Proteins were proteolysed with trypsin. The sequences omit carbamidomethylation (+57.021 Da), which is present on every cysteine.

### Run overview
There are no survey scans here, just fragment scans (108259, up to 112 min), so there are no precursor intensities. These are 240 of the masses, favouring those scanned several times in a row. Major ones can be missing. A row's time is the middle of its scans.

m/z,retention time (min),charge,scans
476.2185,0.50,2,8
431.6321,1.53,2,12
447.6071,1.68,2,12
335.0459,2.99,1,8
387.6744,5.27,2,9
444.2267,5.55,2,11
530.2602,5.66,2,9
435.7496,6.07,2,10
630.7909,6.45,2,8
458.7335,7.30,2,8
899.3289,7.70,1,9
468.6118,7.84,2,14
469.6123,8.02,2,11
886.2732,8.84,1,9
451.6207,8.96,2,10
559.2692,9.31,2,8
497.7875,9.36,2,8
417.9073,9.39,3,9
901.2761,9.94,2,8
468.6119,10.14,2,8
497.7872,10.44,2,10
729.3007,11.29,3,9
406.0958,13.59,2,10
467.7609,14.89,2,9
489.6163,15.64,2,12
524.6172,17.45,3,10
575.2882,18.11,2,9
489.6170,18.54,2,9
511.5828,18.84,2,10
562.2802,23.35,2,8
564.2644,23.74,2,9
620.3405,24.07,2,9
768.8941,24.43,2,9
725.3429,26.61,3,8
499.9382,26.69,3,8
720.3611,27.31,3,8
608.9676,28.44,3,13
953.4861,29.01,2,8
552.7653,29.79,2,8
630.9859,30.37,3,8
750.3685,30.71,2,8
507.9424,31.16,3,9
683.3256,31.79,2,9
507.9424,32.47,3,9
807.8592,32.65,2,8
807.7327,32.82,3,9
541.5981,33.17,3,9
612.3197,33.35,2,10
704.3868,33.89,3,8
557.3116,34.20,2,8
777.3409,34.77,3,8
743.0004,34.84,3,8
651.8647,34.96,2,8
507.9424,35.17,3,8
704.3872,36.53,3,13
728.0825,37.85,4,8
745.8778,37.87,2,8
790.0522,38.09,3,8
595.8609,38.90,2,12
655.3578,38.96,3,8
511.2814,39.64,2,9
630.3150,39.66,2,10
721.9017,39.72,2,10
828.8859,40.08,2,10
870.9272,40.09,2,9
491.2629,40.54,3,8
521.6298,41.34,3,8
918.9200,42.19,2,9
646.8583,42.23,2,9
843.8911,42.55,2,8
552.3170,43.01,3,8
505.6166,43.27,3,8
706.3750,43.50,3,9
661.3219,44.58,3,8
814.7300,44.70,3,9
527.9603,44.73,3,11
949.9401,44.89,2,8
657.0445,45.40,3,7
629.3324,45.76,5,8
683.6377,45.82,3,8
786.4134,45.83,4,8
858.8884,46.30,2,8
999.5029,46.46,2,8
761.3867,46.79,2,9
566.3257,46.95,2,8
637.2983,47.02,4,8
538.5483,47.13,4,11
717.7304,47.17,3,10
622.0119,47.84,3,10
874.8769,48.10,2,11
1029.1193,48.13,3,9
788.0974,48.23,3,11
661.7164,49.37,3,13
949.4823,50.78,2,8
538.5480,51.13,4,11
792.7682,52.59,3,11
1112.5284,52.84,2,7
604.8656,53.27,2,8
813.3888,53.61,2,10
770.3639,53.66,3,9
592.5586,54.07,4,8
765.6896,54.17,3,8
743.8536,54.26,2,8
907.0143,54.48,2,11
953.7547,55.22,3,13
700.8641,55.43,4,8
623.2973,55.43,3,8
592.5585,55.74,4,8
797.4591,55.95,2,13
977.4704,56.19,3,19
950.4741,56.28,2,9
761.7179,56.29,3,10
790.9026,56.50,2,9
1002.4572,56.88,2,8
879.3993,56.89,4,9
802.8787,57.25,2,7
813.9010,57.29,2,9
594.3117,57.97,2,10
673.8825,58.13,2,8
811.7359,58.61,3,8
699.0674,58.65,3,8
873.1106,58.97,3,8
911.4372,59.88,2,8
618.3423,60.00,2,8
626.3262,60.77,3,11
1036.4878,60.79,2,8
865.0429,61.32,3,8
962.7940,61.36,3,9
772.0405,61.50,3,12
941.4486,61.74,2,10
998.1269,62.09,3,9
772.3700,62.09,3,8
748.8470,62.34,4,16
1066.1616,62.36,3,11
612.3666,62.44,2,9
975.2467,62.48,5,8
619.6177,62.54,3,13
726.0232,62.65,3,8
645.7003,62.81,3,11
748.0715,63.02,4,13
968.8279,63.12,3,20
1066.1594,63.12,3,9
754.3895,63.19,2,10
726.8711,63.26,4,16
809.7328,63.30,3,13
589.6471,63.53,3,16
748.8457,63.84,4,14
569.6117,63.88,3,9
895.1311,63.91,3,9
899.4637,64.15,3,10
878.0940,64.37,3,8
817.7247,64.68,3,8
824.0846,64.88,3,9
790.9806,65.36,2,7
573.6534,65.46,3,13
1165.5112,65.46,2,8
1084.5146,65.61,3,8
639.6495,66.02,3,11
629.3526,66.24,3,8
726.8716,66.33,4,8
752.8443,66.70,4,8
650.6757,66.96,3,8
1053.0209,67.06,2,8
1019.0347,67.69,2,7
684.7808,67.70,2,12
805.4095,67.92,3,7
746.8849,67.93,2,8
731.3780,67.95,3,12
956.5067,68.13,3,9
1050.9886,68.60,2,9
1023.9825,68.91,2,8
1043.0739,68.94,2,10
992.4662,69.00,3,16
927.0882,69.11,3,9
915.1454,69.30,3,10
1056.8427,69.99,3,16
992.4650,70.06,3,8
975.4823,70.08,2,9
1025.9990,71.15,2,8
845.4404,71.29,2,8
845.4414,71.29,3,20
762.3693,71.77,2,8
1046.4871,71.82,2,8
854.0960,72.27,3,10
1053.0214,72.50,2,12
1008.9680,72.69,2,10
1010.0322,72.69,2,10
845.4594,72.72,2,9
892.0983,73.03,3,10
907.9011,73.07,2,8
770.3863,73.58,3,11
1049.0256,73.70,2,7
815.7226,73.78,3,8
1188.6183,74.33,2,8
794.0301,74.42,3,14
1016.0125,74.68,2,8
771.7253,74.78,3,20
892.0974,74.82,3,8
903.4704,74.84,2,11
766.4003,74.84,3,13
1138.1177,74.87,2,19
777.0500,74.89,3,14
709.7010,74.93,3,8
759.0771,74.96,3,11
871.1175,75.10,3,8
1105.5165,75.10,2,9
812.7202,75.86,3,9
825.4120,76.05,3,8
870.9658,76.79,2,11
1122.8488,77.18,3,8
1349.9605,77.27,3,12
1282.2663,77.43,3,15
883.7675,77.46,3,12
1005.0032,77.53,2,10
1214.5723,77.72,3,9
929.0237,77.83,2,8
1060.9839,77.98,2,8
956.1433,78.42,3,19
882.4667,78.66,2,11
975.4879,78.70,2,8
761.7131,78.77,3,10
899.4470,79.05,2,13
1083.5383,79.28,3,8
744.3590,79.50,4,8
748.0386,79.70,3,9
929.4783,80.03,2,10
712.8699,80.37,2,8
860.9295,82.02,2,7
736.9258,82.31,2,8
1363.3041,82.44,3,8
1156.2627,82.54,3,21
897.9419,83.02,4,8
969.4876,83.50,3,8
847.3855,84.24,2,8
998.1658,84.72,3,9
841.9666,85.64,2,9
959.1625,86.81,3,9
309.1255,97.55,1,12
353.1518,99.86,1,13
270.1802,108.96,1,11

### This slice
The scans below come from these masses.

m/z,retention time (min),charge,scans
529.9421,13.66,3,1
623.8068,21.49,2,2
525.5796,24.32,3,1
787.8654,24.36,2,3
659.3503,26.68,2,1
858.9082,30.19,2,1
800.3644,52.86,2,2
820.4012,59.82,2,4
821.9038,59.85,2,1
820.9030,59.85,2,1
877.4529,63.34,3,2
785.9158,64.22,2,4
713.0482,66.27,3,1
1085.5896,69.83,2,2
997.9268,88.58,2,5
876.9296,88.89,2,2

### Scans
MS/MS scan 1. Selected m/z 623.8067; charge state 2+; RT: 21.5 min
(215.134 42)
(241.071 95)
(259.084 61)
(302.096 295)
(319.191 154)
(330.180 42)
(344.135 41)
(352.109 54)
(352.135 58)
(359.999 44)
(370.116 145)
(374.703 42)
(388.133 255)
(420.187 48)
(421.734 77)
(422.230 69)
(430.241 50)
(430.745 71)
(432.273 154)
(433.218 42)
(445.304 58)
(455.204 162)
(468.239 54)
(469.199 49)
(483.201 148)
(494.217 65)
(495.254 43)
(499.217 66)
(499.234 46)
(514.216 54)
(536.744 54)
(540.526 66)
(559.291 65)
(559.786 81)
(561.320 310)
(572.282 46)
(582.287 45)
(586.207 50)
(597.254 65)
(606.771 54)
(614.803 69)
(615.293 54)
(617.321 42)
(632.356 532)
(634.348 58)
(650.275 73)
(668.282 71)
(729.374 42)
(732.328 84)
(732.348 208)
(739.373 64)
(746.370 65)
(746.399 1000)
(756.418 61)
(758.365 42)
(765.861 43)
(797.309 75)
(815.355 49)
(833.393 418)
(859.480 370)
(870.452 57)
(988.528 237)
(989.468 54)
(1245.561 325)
Fragment annotation: y3+ +TAK = 319.191 | y4+ +L = 432.273 | y5+ +E = 561.320 | y6+ +A = 632.356 | y7+ +N = 746.399 | y8+ +I = 859.480 | y8++ = 430.241 | y9+ +E = 988.528 | y10++ +E = 559.291 | b3+ +EEE = 388.133 | y7-NH3+ = 729.374 | y8-NH3++ = 421.734 | b3-H2O+ = 370.116 | b4-H2O+ = 483.201 | b5-H2O+ = 597.254 | b6-H2O+ = 668.282 | precursor-H2O++ = 614.803 | precursor-NH3++ = 615.293
Possible identities: {"EEEINAELTAK": 0.99}

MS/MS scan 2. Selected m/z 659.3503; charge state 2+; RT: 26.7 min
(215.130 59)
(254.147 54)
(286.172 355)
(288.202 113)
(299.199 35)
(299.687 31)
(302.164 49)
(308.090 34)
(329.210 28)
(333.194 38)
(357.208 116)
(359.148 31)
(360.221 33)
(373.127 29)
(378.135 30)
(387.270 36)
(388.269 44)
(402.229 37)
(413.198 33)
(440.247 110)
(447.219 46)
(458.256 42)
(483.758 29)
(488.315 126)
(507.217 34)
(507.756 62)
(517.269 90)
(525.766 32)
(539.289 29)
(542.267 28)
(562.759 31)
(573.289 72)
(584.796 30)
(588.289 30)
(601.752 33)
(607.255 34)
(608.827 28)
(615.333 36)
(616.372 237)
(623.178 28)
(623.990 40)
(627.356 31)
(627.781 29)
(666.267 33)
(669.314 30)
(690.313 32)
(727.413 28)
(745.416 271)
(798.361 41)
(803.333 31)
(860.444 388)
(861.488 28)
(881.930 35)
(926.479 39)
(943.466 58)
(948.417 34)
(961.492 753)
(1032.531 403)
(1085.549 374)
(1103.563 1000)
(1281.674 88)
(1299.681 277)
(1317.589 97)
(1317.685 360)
Fragment annotation: y2+ +LR = 288.202 | y3+ +V = 387.270 | y4+ +T = 488.315 | y5+ +Q = 616.372 | y6+ +E = 745.416 | y7+ +D = 860.444 | y8+ +T = 961.492 | y9+ +A = 1032.531 | y10+ +A = 1103.563 | y11++ +L = 608.827 | b3+ +TLA = 286.172 | b4+ +A = 357.208 | b5+ +T = 458.256 | b6+ +D = 573.289 | y6-H2O+ = 727.413 | y8-H2O+ = 943.466 | y9-H2O++ = 507.756 | y10-H2O+ = 1085.549 | b5-H2O+ = 440.247 | precursor+ = 1317.685
Possible identities: {"TLAATDEQTVLR": 0.99}

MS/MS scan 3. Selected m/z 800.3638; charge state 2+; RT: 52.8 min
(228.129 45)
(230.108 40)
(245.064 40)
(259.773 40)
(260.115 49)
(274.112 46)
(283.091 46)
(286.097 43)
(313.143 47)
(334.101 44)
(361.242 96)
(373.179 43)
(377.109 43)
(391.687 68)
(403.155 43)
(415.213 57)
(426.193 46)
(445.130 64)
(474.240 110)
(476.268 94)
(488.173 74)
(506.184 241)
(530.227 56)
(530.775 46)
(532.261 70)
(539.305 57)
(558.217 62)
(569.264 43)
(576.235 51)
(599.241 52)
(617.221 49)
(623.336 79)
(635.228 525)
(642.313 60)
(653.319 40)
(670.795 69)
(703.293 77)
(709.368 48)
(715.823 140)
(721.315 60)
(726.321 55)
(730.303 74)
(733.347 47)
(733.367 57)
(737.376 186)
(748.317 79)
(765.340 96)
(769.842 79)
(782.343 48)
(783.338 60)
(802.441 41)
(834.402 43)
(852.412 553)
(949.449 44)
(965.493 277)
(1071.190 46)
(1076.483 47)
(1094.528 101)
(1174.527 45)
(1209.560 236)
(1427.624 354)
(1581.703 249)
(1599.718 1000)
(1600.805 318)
Fragment annotation: y3+ +TLK = 361.242 | y4+ +D = 476.268 | y5+ +F = 623.336 | y6+ +N = 737.376 | y7+ +D = 852.412 | y8+ +I = 965.493 | y9+ +E = 1094.528 | y10+ +D = 1209.560 | y11++ +M = 670.795 | y12+ +S = 1427.624 | b5+ = 506.184 | b6+ +E = 635.228 | b7+ +I = 748.317 | y7-H2O+ = 834.402 | y8-H2O++ = 474.240 | b5-H2O+ = 488.173 | b6-H2O+ = 617.221 | b7-H2O+ = 730.303 | precursor+ = 1599.718
Possible identities: {"ATSMDEIDNFDTLK": 0.99}

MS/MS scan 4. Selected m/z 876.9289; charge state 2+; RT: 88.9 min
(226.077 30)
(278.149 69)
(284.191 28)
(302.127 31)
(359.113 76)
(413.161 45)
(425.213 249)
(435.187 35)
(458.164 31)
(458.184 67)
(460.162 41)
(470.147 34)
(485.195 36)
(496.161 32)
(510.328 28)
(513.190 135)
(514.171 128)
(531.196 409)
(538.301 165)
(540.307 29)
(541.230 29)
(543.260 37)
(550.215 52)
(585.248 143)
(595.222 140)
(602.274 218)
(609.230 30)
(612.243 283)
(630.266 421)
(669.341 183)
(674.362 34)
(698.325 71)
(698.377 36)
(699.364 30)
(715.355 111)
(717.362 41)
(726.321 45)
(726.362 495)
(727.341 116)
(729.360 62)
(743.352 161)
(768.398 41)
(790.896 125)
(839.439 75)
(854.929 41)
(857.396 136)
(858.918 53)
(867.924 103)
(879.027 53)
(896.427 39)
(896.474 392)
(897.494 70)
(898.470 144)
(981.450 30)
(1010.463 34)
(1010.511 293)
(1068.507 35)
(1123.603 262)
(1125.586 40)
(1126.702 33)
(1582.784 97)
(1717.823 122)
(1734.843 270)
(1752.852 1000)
Fragment annotation: y2+ +MK = 278.149 | y3+ +F = 425.213 | y4+ +L = 538.301 | y5+ +M = 669.341 | y6+ +G = 726.362 | y7+ +L = 839.439 | y8+ +G = 896.474 | y9+ +N = 1010.511 | y10+ +L = 1123.603 | y14++ = 790.896 | b3+ +ATE = 302.127 | b5+ +ND = 531.196 | b6+ +V = 630.266 | b7+ +L = 743.352 | b8+ +N = 857.396 | y13-H2O++ = 717.362 | b5-H2O+ = 513.190 | b5-NH3+ = 514.171 | b7-NH3+ = 726.321 | b10-NH3+ = 1010.463 | a6+ = 602.274 | a7+ = 715.355 | precursor-H2O++ = 867.924 | precursor+ = 1752.852 | internal ENDV = 458.184 | internal TEND = 460.162
Possible identities: {"ATENDVLNGLGMLFMK": 0.99}

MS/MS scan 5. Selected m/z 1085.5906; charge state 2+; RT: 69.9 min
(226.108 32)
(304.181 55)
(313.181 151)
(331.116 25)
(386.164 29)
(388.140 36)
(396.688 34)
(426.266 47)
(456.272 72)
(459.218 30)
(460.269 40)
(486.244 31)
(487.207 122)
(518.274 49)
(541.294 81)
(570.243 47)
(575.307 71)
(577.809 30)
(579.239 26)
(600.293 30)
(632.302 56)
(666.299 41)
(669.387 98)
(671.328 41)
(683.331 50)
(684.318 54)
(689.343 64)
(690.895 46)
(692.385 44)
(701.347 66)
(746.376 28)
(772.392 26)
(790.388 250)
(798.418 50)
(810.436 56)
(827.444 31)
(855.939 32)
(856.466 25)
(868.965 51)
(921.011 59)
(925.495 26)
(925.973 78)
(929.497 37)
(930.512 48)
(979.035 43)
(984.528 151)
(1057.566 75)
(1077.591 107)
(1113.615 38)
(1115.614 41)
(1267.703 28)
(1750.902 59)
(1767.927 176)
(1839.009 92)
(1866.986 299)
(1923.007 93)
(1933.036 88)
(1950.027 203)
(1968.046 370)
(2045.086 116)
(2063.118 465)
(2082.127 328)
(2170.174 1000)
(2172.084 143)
Fragment annotation: y3+ +TIA = 304.181 | y5+ +GV = 460.269 | y6+ +D = 575.307 | y7+ +N = 689.343 | y8+ +T = 790.388 | y11+ +PLI = 1113.615 | y19++ = 979.035 | b3+ +NVV = 313.181 | b4+ +L = 426.266 | b5+ +D = 541.294 | b6+ +K = 669.387 | b8+ +PY = 929.497 | b10+ +GA = 1057.566 | b11++ +P = 577.809 | b12+ +L = 1267.703 | b13++ +I = 690.895 | b16++ +TND = 855.939 | b17+ +G = 1767.927 | b18+ +V = 1866.986 | b19+ +T = 1968.046 | b19++ = 984.528 | y7-H2O+ = 671.328 | y8-H2O+ = 772.392 | b17-NH3+ = 1750.902 | b18-NH3++ = 925.495 | b19-H2O+ = 1950.027 | b20-H2O+ = 2063.118 | precursor+ = 2170.174 | internal NDGV = 386.164
Possible identities: {"NVVLDKPYGAPLITNDGVTIA": 0.99}

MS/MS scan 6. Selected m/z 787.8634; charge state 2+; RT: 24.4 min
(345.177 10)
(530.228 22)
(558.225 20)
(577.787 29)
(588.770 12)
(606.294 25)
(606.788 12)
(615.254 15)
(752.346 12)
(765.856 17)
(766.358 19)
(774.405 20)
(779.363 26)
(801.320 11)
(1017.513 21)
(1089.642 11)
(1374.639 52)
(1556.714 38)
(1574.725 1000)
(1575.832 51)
Fragment annotation: y7+ = 774.405 | y9+ +GW = 1017.513 | y10++ +H = 577.787 | y11++ +G = 606.294 | y12+ +Y = 1374.639 | y13++ +E = 752.346 | b5+ = 558.225 | b6+ +G = 615.254 | b7+ +W = 801.320 | a5+ = 530.228 | precursor-NH3++ = 779.363 | precursor+ = 1574.725
Possible identities: {"AEYGHGWGQLEATR": 0.99}

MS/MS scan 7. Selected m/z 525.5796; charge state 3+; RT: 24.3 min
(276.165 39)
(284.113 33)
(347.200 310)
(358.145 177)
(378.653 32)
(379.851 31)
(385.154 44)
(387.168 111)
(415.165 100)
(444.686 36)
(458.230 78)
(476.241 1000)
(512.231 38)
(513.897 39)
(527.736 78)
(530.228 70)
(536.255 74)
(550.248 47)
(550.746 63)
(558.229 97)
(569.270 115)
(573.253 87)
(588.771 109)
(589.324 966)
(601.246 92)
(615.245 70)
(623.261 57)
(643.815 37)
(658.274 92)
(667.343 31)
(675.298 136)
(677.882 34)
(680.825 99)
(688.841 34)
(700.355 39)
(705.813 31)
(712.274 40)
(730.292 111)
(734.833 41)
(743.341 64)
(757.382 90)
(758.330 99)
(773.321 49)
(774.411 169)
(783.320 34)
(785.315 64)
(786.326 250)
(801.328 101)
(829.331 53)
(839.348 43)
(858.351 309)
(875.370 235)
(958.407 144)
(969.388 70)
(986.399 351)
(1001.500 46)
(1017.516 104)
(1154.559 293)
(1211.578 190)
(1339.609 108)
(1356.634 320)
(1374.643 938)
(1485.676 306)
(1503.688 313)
Same neutral mass as scan 6, at another charge and at about the same time. Shared peaks include scan 6's b5+, b6+, b7+, y7+, y9+ and y12+.
Fragment annotation: y2+ +TR = 276.165 | y3+ +A = 347.200 | y4+ +E = 476.241 | y5+ +L = 589.324 | y7+ +GQ = 774.411 | y9+ +GW = 1017.516 | y10+ +H = 1154.559 | y11+ +G = 1211.578 | y12+ +Y = 1374.643 | y13+ +E = 1503.688 | b5+ = 558.229 | b6+ +G = 615.245 | b7+ +W = 801.328 | b8+ +G = 858.351 | b9+ +Q = 986.399 | b10++ +L = 550.248 | y4-H2O+ = 458.230 | y6-NH3+ = 700.355 | y7-NH3+ = 757.382 | y10-NH3++ = 569.270 | y12-H2O+ = 1356.634 | y13-H2O+ = 1485.676 | y13-H2O++ = 743.341 | b7-H2O+ = 783.320 | b9-NH3+ = 969.388 | a5+ = 530.228 | a9+ = 958.407 | internal YGH = 358.145 | b10++ M+1 = 550.746
Possible identities: {"AEYGHGWGQLEATR": 0.99}

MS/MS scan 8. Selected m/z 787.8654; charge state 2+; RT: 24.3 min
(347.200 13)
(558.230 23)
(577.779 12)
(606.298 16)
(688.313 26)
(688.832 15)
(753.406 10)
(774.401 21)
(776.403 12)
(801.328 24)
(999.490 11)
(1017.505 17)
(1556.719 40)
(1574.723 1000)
The same neutral mass as scan 7, in a different charge state and at about the same time. Shared peaks include that scan's b5+, b7+, y3+, y7+ and y9+.
Fragment annotation: y3+ +ATR = 347.200 | y7+ = 774.401 | y9+ +GW = 1017.505 | y10++ +H = 577.779 | y11++ +G = 606.298 | b5+ = 558.230 | b7+ +GW = 801.328 | y9-H2O+ = 999.490 | precursor+ = 1574.723
Possible identities: {"AEYGHGWGQLEATR": 0.90}

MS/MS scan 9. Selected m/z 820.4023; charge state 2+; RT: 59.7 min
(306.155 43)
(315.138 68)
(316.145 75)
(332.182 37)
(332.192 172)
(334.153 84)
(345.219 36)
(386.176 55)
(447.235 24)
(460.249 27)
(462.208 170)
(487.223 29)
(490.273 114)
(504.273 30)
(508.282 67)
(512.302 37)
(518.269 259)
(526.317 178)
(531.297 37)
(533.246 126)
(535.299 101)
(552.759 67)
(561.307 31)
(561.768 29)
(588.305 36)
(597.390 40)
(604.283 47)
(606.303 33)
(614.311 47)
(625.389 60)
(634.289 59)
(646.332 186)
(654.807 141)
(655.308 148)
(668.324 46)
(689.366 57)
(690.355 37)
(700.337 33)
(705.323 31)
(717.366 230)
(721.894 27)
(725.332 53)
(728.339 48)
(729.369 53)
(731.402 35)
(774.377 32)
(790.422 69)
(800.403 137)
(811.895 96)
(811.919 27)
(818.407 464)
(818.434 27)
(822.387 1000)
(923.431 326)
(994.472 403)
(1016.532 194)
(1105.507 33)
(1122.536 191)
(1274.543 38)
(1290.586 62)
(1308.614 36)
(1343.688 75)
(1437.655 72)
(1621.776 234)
Fragment annotation: y4+ = 535.299 | y7+ +MEQ = 923.431 | y10+ +AAG = 1122.536 | y10++ = 561.768 | y11+ +W = 1308.614 | y11++ = 654.807 | y12++ +F = 728.339 | b3+ +AIF = 332.192 | b4+ +W = 518.269 | b7+ +AAG = 717.366 | b10+ +MEQ = 1105.507 | y5-NH3+ = 646.332 | y6-H2O+ = 774.377 | y10-H2O++ = 552.759 | y11-H2O+ = 1290.586 | y12-H2O+ = 1437.655 | precursor-NH3++ = 811.895 | internal IFW = 447.235 | y11++ M+1 = 655.308
Possible identities: {"AIFWAAGMEQEMKK": 0.40, "none of these": 0.60}

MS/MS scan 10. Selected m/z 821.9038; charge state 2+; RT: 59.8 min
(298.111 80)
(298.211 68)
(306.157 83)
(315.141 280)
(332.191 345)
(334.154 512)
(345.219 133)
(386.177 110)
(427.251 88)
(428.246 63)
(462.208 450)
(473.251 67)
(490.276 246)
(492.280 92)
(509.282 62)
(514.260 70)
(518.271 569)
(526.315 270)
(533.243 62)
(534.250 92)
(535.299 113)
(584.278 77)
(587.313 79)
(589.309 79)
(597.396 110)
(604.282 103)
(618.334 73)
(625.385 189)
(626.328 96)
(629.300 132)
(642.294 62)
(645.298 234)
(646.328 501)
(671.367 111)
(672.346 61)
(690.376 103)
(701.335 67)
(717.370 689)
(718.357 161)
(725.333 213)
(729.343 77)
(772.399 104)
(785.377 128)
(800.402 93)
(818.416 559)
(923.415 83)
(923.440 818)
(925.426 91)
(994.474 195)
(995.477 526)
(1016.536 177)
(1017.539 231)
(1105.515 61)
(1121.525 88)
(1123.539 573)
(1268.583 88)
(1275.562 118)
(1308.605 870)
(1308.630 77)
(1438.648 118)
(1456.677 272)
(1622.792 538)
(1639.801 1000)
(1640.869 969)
Fragment annotation: no assignments
Possible identities: unknown

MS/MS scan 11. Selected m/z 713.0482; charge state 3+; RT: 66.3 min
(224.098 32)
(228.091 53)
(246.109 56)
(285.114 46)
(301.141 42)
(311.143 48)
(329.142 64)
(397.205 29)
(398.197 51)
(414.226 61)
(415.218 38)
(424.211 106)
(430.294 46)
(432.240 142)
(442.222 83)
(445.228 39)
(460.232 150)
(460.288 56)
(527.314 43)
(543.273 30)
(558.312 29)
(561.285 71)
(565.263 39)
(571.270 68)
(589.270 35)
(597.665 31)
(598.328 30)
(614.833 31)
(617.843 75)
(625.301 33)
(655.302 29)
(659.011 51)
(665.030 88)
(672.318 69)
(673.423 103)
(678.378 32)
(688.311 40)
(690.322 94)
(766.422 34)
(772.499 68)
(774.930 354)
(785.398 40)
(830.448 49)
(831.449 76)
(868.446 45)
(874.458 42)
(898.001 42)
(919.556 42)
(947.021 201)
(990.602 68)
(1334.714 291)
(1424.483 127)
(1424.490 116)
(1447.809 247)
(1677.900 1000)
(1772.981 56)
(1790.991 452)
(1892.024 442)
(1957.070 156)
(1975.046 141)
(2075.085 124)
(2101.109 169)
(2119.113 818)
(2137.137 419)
Fragment annotation: y4+ = 430.294 | y6+ +KN[Deamidated] = 673.423 | y7+ +V = 772.499 | y8+ +F = 919.556 | y8++ = 460.288 | y9+ +A = 990.602 | y12+ +TNE = 1334.714 | y13+ +L = 1447.809 | y14++ +T = 774.930 | y15+ +E = 1677.900 | y16+ +L = 1790.991 | y17+ +T = 1892.024 | y18+++ +T = 665.030 | b3+ +SGT = 246.109 | b5+ +TL = 460.232 | b7+ +ET = 690.322 | y14-NH3++ = 766.422 | y15-H2O++ = 830.448 | y16-H2O+ = 1772.981 | y18-H2O+ = 1975.046 | b4-H2O+ = 329.142 | b5-H2O+ = 442.222 | b6-H2O+ = 571.270 | b7-H2O+ = 672.318 | b8-H2O+ = 785.398 | precursor+ = 2137.137 | internal TTLE = 445.228
Possible identities: {"SGTTLETLTNEAFVKN[Deamidated]ALVK": 0.98}

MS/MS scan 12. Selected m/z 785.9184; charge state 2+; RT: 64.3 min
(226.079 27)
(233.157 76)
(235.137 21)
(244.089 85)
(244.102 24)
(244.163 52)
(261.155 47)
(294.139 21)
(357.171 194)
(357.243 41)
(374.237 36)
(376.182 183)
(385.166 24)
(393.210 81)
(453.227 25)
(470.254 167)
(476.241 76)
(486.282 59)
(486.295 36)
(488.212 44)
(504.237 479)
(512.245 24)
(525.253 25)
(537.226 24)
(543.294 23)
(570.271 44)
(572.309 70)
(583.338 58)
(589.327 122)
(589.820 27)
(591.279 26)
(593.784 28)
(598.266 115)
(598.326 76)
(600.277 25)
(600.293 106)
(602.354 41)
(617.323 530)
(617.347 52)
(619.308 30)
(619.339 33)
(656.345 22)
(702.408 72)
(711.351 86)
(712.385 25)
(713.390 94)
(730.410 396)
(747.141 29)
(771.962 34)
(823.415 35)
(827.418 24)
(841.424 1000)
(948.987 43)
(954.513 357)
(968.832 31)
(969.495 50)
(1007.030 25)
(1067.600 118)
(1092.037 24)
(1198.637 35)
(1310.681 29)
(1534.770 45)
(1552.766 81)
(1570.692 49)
Fragment annotation: y2+ +PK = 244.163 | y3+ +L = 357.243 | y4+ +E = 486.295 | y7+ +PEE = 841.424 | y8+ +I = 954.513 | y9+ +I = 1067.600 | y10++ +Q = 598.326 | y11+ +D = 1310.681 | y12++ +I = 712.385 | b2+ +FI = 261.155 | b3+ +D = 376.182 | b4+ +Q = 504.237 | b5+ +I = 617.323 | b6+ +I = 730.410 | y7-H2O+ = 823.415 | y10-H2O++ = 589.327 | y10-NH3++ = 589.820 | b5-NH3+ = 600.293 | b6-NH3+ = 713.390 | a6+ = 702.408 | internal DQ = 244.089 | internal IDQ = 357.171 | internal IDQI = 470.254 | internal PEEEL = 598.266
Possible identities: {"FIDQIIPEEELPK": 0.99}

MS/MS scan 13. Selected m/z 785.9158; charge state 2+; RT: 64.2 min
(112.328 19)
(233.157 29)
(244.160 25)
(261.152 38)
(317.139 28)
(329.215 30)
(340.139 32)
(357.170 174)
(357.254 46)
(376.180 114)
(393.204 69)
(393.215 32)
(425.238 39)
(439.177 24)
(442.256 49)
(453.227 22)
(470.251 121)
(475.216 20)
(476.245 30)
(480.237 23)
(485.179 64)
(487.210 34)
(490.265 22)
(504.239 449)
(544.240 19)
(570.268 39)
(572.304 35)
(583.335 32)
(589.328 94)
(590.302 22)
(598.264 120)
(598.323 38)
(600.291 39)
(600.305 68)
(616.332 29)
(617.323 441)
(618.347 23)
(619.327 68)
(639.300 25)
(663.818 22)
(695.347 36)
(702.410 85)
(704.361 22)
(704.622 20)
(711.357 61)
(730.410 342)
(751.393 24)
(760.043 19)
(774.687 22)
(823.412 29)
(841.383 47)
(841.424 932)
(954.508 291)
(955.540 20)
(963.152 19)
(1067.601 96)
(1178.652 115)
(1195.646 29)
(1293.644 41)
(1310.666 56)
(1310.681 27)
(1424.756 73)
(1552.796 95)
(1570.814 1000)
Same precursor as scan 12 and at about the same time. Shared peaks include scan 12's b5+, b6+, y2+, y7+, y8+, y9+, y10++ and y11+.
Fragment annotation: y2+ +PK = 244.160 | y3+ +L = 357.254 | y7+ = 841.424 | y8+ +I = 954.508 | y9+ +I = 1067.601 | y10+ +Q = 1195.646 | y10++ = 598.323 | y11+ +D = 1310.681 | b3+ +FID = 376.180 | b4+ +Q = 504.239 | b5+ +I = 617.323 | b6+ +I = 730.410 | b12+ = 1424.756 | y7-H2O+ = 823.412 | y10-NH3+ = 1178.652 | y10-H2O++ = 589.328 | y11-NH3+ = 1293.644 | b4-NH3+ = 487.210 | b5-NH3+ = 600.305 | b11-NH3+ = 1310.666 | a4+ = 476.245 | a6+ = 702.410 | internal PEEEL = 598.264
Possible identities: {"FIDQIIPEEELPK": 0.99}

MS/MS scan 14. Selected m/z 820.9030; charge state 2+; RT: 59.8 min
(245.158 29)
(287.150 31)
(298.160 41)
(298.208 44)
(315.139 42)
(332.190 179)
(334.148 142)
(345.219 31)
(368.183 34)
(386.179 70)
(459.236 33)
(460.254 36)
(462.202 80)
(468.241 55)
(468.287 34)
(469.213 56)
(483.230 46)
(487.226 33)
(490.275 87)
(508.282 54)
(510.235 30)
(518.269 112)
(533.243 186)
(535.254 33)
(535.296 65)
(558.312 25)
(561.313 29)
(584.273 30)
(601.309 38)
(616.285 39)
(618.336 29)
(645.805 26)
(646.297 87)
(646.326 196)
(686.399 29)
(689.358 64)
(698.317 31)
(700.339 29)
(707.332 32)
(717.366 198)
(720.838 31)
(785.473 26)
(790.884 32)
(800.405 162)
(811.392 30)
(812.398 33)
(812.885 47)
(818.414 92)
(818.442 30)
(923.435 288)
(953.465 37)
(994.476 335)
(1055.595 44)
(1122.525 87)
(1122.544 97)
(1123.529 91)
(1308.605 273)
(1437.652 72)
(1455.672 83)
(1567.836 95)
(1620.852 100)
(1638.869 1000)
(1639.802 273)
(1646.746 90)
Fragment annotation: y4+ = 535.296 | y7+ +MEQ = 923.435 | y10+ +AAG = 1122.525 | y11+ +W = 1308.605 | y12+ +F = 1455.672 | b3+ +AIF = 332.190 | b4+ +W = 518.269 | b7+ +AAG = 717.366 | y5-NH3+ = 646.326 | y11-H2O++ = 645.805 | y11-NH3++ = 646.297 | y12-H2O+ = 1437.652 | precursor-H2O++ = 811.392 | precursor+ = 1639.802 | internal WAAG = 386.179 | y10+ M+1 = 1123.529
Possible identities: {"AIFWAAGMEQEMKK at M+1": 0.50, "none of these": 0.50}

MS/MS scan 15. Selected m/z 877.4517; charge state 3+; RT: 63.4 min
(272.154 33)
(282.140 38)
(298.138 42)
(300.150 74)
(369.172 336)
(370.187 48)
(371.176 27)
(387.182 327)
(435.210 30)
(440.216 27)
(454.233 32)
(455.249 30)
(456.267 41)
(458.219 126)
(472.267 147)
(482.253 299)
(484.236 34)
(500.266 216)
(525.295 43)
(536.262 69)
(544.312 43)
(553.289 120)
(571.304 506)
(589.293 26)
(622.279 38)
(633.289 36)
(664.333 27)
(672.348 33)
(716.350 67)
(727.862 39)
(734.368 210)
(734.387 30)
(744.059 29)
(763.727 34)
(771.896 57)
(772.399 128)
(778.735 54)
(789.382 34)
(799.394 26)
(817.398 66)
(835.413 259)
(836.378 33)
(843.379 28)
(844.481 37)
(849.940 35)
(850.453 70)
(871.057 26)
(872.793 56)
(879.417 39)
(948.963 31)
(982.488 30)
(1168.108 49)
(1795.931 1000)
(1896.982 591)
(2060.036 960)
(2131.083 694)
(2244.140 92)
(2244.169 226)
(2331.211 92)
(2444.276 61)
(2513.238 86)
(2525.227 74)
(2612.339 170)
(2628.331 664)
Fragment annotation: y7+ = 844.481 | y11++ = 672.348 | y13++ +AQ = 771.896 | y15++ +GV = 849.940 | y16+ +P = 1795.931 | y17+ +T = 1896.982 | y18+ +Y = 2060.036 | y19+ +A = 2131.083 | y20+ +L = 2244.169 | y21+ +S = 2331.211 | y22+ +L = 2444.276 | b3+ +DAL = 300.150 | b4+ +S = 387.182 | b5+ +L = 500.266 | b6+ +A = 571.304 | b7+ +Y = 734.368 | b8+ +T = 835.413 | y4-NH3+ = 458.219 | y12-NH3++ = 727.862 | b3-H2O+ = 282.140 | b4-H2O+ = 369.172 | b5-H2O+ = 482.253 | b6-H2O+ = 553.289 | b7-H2O+ = 716.350 | b8-H2O+ = 817.398 | a3+ = 272.154
Possible identities: {"DALSLAYTPGVAQPCLEIQKDVNK": 0.90}

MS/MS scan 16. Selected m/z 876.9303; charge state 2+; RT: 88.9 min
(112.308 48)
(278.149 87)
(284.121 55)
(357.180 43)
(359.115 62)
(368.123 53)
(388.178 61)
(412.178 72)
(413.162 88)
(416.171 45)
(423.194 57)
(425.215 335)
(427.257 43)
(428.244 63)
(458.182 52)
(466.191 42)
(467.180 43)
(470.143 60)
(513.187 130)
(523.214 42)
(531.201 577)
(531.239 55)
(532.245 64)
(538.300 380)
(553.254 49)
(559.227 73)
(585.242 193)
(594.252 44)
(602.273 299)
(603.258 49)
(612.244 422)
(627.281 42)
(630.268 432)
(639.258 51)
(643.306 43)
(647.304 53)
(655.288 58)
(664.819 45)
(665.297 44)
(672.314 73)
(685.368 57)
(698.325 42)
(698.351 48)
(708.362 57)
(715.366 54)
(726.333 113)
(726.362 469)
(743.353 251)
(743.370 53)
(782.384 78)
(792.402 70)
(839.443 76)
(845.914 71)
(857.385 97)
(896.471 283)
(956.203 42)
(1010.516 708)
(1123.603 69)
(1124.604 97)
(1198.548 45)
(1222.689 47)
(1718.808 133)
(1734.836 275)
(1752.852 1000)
Same precursor as scan 4 and at about the same time. Shared peaks include that scan's y2+, y3+, y4+, y6+, y7+, y8+, y9+ and y10+.
Fragment annotation: y2+ +MK = 278.149 | y3+ +F = 425.215 | y4+ +L = 538.300 | y6+ +GM = 726.362 | y7+ +L = 839.443 | y8+ +G = 896.471 | y9+ +N = 1010.516 | y10+ +L = 1123.603 | y11+ +V = 1222.689 | b4+ = 416.171 | b5+ +D = 531.201 | b6+ +V = 630.268 | b7+ +L = 743.353 | b8+ +N = 857.385 | y14-NH3++ = 782.384 | b3-H2O+ = 284.121 | b5-H2O+ = 513.187 | b7-NH3+ = 726.333 | b12-NH3+ = 1198.548 | a4+ = 388.178 | a6+ = 602.273 | precursor+ = 1752.852 | internal END = 359.115 | internal ENDV = 458.182
Possible identities: {"ATENDVLNGLGMLFMK": 0.99}

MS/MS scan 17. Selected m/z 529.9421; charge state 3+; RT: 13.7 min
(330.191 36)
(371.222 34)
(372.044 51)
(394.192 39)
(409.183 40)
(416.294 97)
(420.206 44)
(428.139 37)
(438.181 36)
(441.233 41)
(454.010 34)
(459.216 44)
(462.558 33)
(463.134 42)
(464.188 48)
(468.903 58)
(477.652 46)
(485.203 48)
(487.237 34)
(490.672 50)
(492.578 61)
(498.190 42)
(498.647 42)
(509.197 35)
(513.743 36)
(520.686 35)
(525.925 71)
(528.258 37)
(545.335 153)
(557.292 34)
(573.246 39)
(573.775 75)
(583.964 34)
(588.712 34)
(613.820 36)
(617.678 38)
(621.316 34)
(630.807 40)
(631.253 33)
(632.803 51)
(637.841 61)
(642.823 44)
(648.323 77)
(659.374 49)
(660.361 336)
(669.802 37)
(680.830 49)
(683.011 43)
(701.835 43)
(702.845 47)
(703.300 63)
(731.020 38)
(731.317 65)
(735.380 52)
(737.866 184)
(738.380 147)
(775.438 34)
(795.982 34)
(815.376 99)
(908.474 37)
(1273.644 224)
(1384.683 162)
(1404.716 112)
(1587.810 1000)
Fragment annotation: y3+ +LKR = 416.294 | y4+ +Q[Deamidated] = 545.335 | y5+ +D = 660.361 | y9++ = 573.775 | y10++ +K = 637.841 | y12++ +AE = 737.866 | b5+ = 557.292 | b7+ +EE = 815.376 | precursor+ = 1587.810
Possible identities: {"IAEKDEEIDQ[Deamidated]LKR": 0.50, "IAEKDEELDQ[Deamidated]LKR": 0.50}

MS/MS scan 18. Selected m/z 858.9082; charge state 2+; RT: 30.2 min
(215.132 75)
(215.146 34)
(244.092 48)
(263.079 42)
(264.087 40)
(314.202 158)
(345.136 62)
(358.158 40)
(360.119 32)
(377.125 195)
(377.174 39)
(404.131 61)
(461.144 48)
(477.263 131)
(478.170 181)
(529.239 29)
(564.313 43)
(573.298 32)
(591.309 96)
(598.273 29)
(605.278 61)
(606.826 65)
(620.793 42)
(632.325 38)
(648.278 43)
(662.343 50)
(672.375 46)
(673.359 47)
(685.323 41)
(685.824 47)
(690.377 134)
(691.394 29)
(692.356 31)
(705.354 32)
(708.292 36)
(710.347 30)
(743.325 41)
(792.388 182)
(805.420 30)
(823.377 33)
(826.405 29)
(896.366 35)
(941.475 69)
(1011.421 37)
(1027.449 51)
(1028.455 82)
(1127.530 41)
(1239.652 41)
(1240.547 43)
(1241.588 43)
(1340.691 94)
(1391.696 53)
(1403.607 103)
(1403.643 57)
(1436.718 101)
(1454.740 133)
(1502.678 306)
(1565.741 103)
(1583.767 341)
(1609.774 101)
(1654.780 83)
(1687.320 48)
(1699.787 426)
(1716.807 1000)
Fragment annotation: y3+ +NED = 377.125 | y4+ +T = 478.170 | y6+ +GL = 648.278 | y9+ +NHQ = 1027.449 | y11+ +NV = 1240.547 | y12+ +Y = 1403.607 | y13+ +V = 1502.678 | b3+ +TIV = 314.202 | b4+ +Y = 477.263 | b5+ +N = 591.309 | b6+ +V = 690.377 | b8+ +NH = 941.475 | b11+ +QGL = 1239.652 | b12+ +T = 1340.691 | b13+ +N = 1454.740 | b14+ +E = 1583.767 | b14++ = 792.388 | y4-NH3+ = 461.144 | y8-NH3+ = 896.366 | y13-NH3++ = 743.325 | b5-H2O+ = 573.298 | b6-H2O+ = 672.375 | b6-NH3+ = 673.359 | b12-NH3++ = 662.343 | b13-H2O+ = 1436.718 | b14-H2O+ = 1565.741 | precursor+ = 1716.807 | internal NE = 244.092 | internal TNE = 345.136
Possible identities: {"TIVYNVNHQGLTNED": 0.99}

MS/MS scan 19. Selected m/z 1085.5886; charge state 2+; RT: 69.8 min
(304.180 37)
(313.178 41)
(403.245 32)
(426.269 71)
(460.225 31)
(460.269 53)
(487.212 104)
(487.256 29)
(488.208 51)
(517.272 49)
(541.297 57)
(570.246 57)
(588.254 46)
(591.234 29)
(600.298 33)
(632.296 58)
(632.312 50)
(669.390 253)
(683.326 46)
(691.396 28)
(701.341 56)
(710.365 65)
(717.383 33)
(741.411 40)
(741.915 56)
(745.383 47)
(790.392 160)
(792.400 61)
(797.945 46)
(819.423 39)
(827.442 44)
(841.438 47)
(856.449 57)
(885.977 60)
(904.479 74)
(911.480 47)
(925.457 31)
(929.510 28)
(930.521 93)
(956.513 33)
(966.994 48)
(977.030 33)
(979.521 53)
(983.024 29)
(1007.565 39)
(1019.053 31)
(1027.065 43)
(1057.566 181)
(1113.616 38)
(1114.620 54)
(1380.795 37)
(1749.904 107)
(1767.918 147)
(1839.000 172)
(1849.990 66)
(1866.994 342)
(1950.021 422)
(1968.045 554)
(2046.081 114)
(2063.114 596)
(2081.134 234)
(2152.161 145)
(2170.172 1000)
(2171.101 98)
The same precursor as scan 5 and at about the same time. The peaks in common include that scan's b8+, b10+, b17+, b18+, b19+, y5+, y8+ and y11+.
Fragment annotation: y5+ = 460.269 | y8+ +TND = 790.392 | y11+ +PLI = 1113.616 | b4+ = 426.269 | b5+ +D = 541.297 | b6+ +K = 669.390 | b8+ +PY = 929.510 | b10+ +GA = 1057.566 | b13+ +PLI = 1380.795 | b14++ +T = 741.411 | b17+ +NDG = 1767.918 | b18+ +V = 1866.994 | b19+ +T = 1968.045 | b20+ +I = 2081.134 | b17-H2O+ = 1749.904 | b18-NH3+ = 1849.990 | b19-H2O+ = 1950.021 | b20-H2O+ = 2063.114 | a18+ = 1839.000 | precursor+ = 2170.172 | b14++ M+1 = 741.915
Possible identities: {"NVVLDKPYGAPLITNDGVTIA": 0.99}

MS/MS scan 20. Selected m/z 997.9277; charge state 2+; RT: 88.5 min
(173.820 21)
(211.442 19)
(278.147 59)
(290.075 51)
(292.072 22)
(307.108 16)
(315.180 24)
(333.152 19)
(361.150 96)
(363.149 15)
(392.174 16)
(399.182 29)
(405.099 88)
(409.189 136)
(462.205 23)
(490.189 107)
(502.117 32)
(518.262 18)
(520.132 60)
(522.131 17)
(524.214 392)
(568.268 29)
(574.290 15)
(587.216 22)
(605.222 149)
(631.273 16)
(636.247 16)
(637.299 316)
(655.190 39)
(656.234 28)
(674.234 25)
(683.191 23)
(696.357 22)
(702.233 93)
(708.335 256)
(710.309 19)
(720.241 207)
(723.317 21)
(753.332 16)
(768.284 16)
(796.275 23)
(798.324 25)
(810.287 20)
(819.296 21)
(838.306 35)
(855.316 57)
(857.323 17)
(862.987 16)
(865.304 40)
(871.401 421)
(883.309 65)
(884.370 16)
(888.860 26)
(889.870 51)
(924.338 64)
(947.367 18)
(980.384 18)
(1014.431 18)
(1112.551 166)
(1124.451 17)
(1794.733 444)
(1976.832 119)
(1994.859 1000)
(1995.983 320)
Fragment annotation: y2+ +MK = 278.147 | y3+ +M = 409.189 | y4+ +D = 524.214 | y5+ +L = 637.299 | y6+ +A = 708.335 | y7+ +Y = 871.401 | y9+ +LQ = 1112.551 | y12++ +DDY = 753.332 | y14+ +CE = 1794.733 | b3+ +SLC = 361.150 | b4+ +E = 490.189 | b5+ +D = 605.222 | b6+ +D = 720.241 | b7+ +Y = 883.309 | b9+ +LQ = 1124.451 | y3-NH3+ = 392.174 | y14-H2O++ = 888.860 | b5-H2O+ = 587.216 | b6-H2O+ = 702.233 | b7-H2O+ = 865.304 | a3+ = 333.152 | a7+ = 855.316 | internal CEDD = 520.132
Possible identities: {"SLCEDDYLQYALDMMK": 0.99}

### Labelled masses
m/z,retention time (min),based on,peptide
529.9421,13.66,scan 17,IAEKDEEIDQ[Deamidated]LKR (I or L uncertain)
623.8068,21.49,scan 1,EEEINAELTAK
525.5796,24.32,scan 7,AEYGHGWGQLEATR
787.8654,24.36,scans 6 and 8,AEYGHGWGQLEATR
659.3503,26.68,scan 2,TLAATDEQTVLR
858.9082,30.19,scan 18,TIVYNVNHQGLTNED
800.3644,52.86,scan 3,ATSMDEIDNFDTLK
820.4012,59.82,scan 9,AIFWAAGMEQEMKK (only a guess)
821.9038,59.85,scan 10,not assigned
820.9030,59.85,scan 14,AIFWAAGMEQEMKK at M+1 (uncertain)
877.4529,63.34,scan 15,DALSLAYTPGVAQPCLEIQKDVNK
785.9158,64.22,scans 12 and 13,FIDQIIPEEELPK
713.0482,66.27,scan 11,SGTTLETLTNEAFVKN[Deamidated]ALVK
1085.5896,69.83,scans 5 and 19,NVVLDKPYGAPLITNDGVTIA
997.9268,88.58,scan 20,SLCEDDYLQYALDMMK
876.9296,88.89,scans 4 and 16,ATENDVLNGLGMLFMK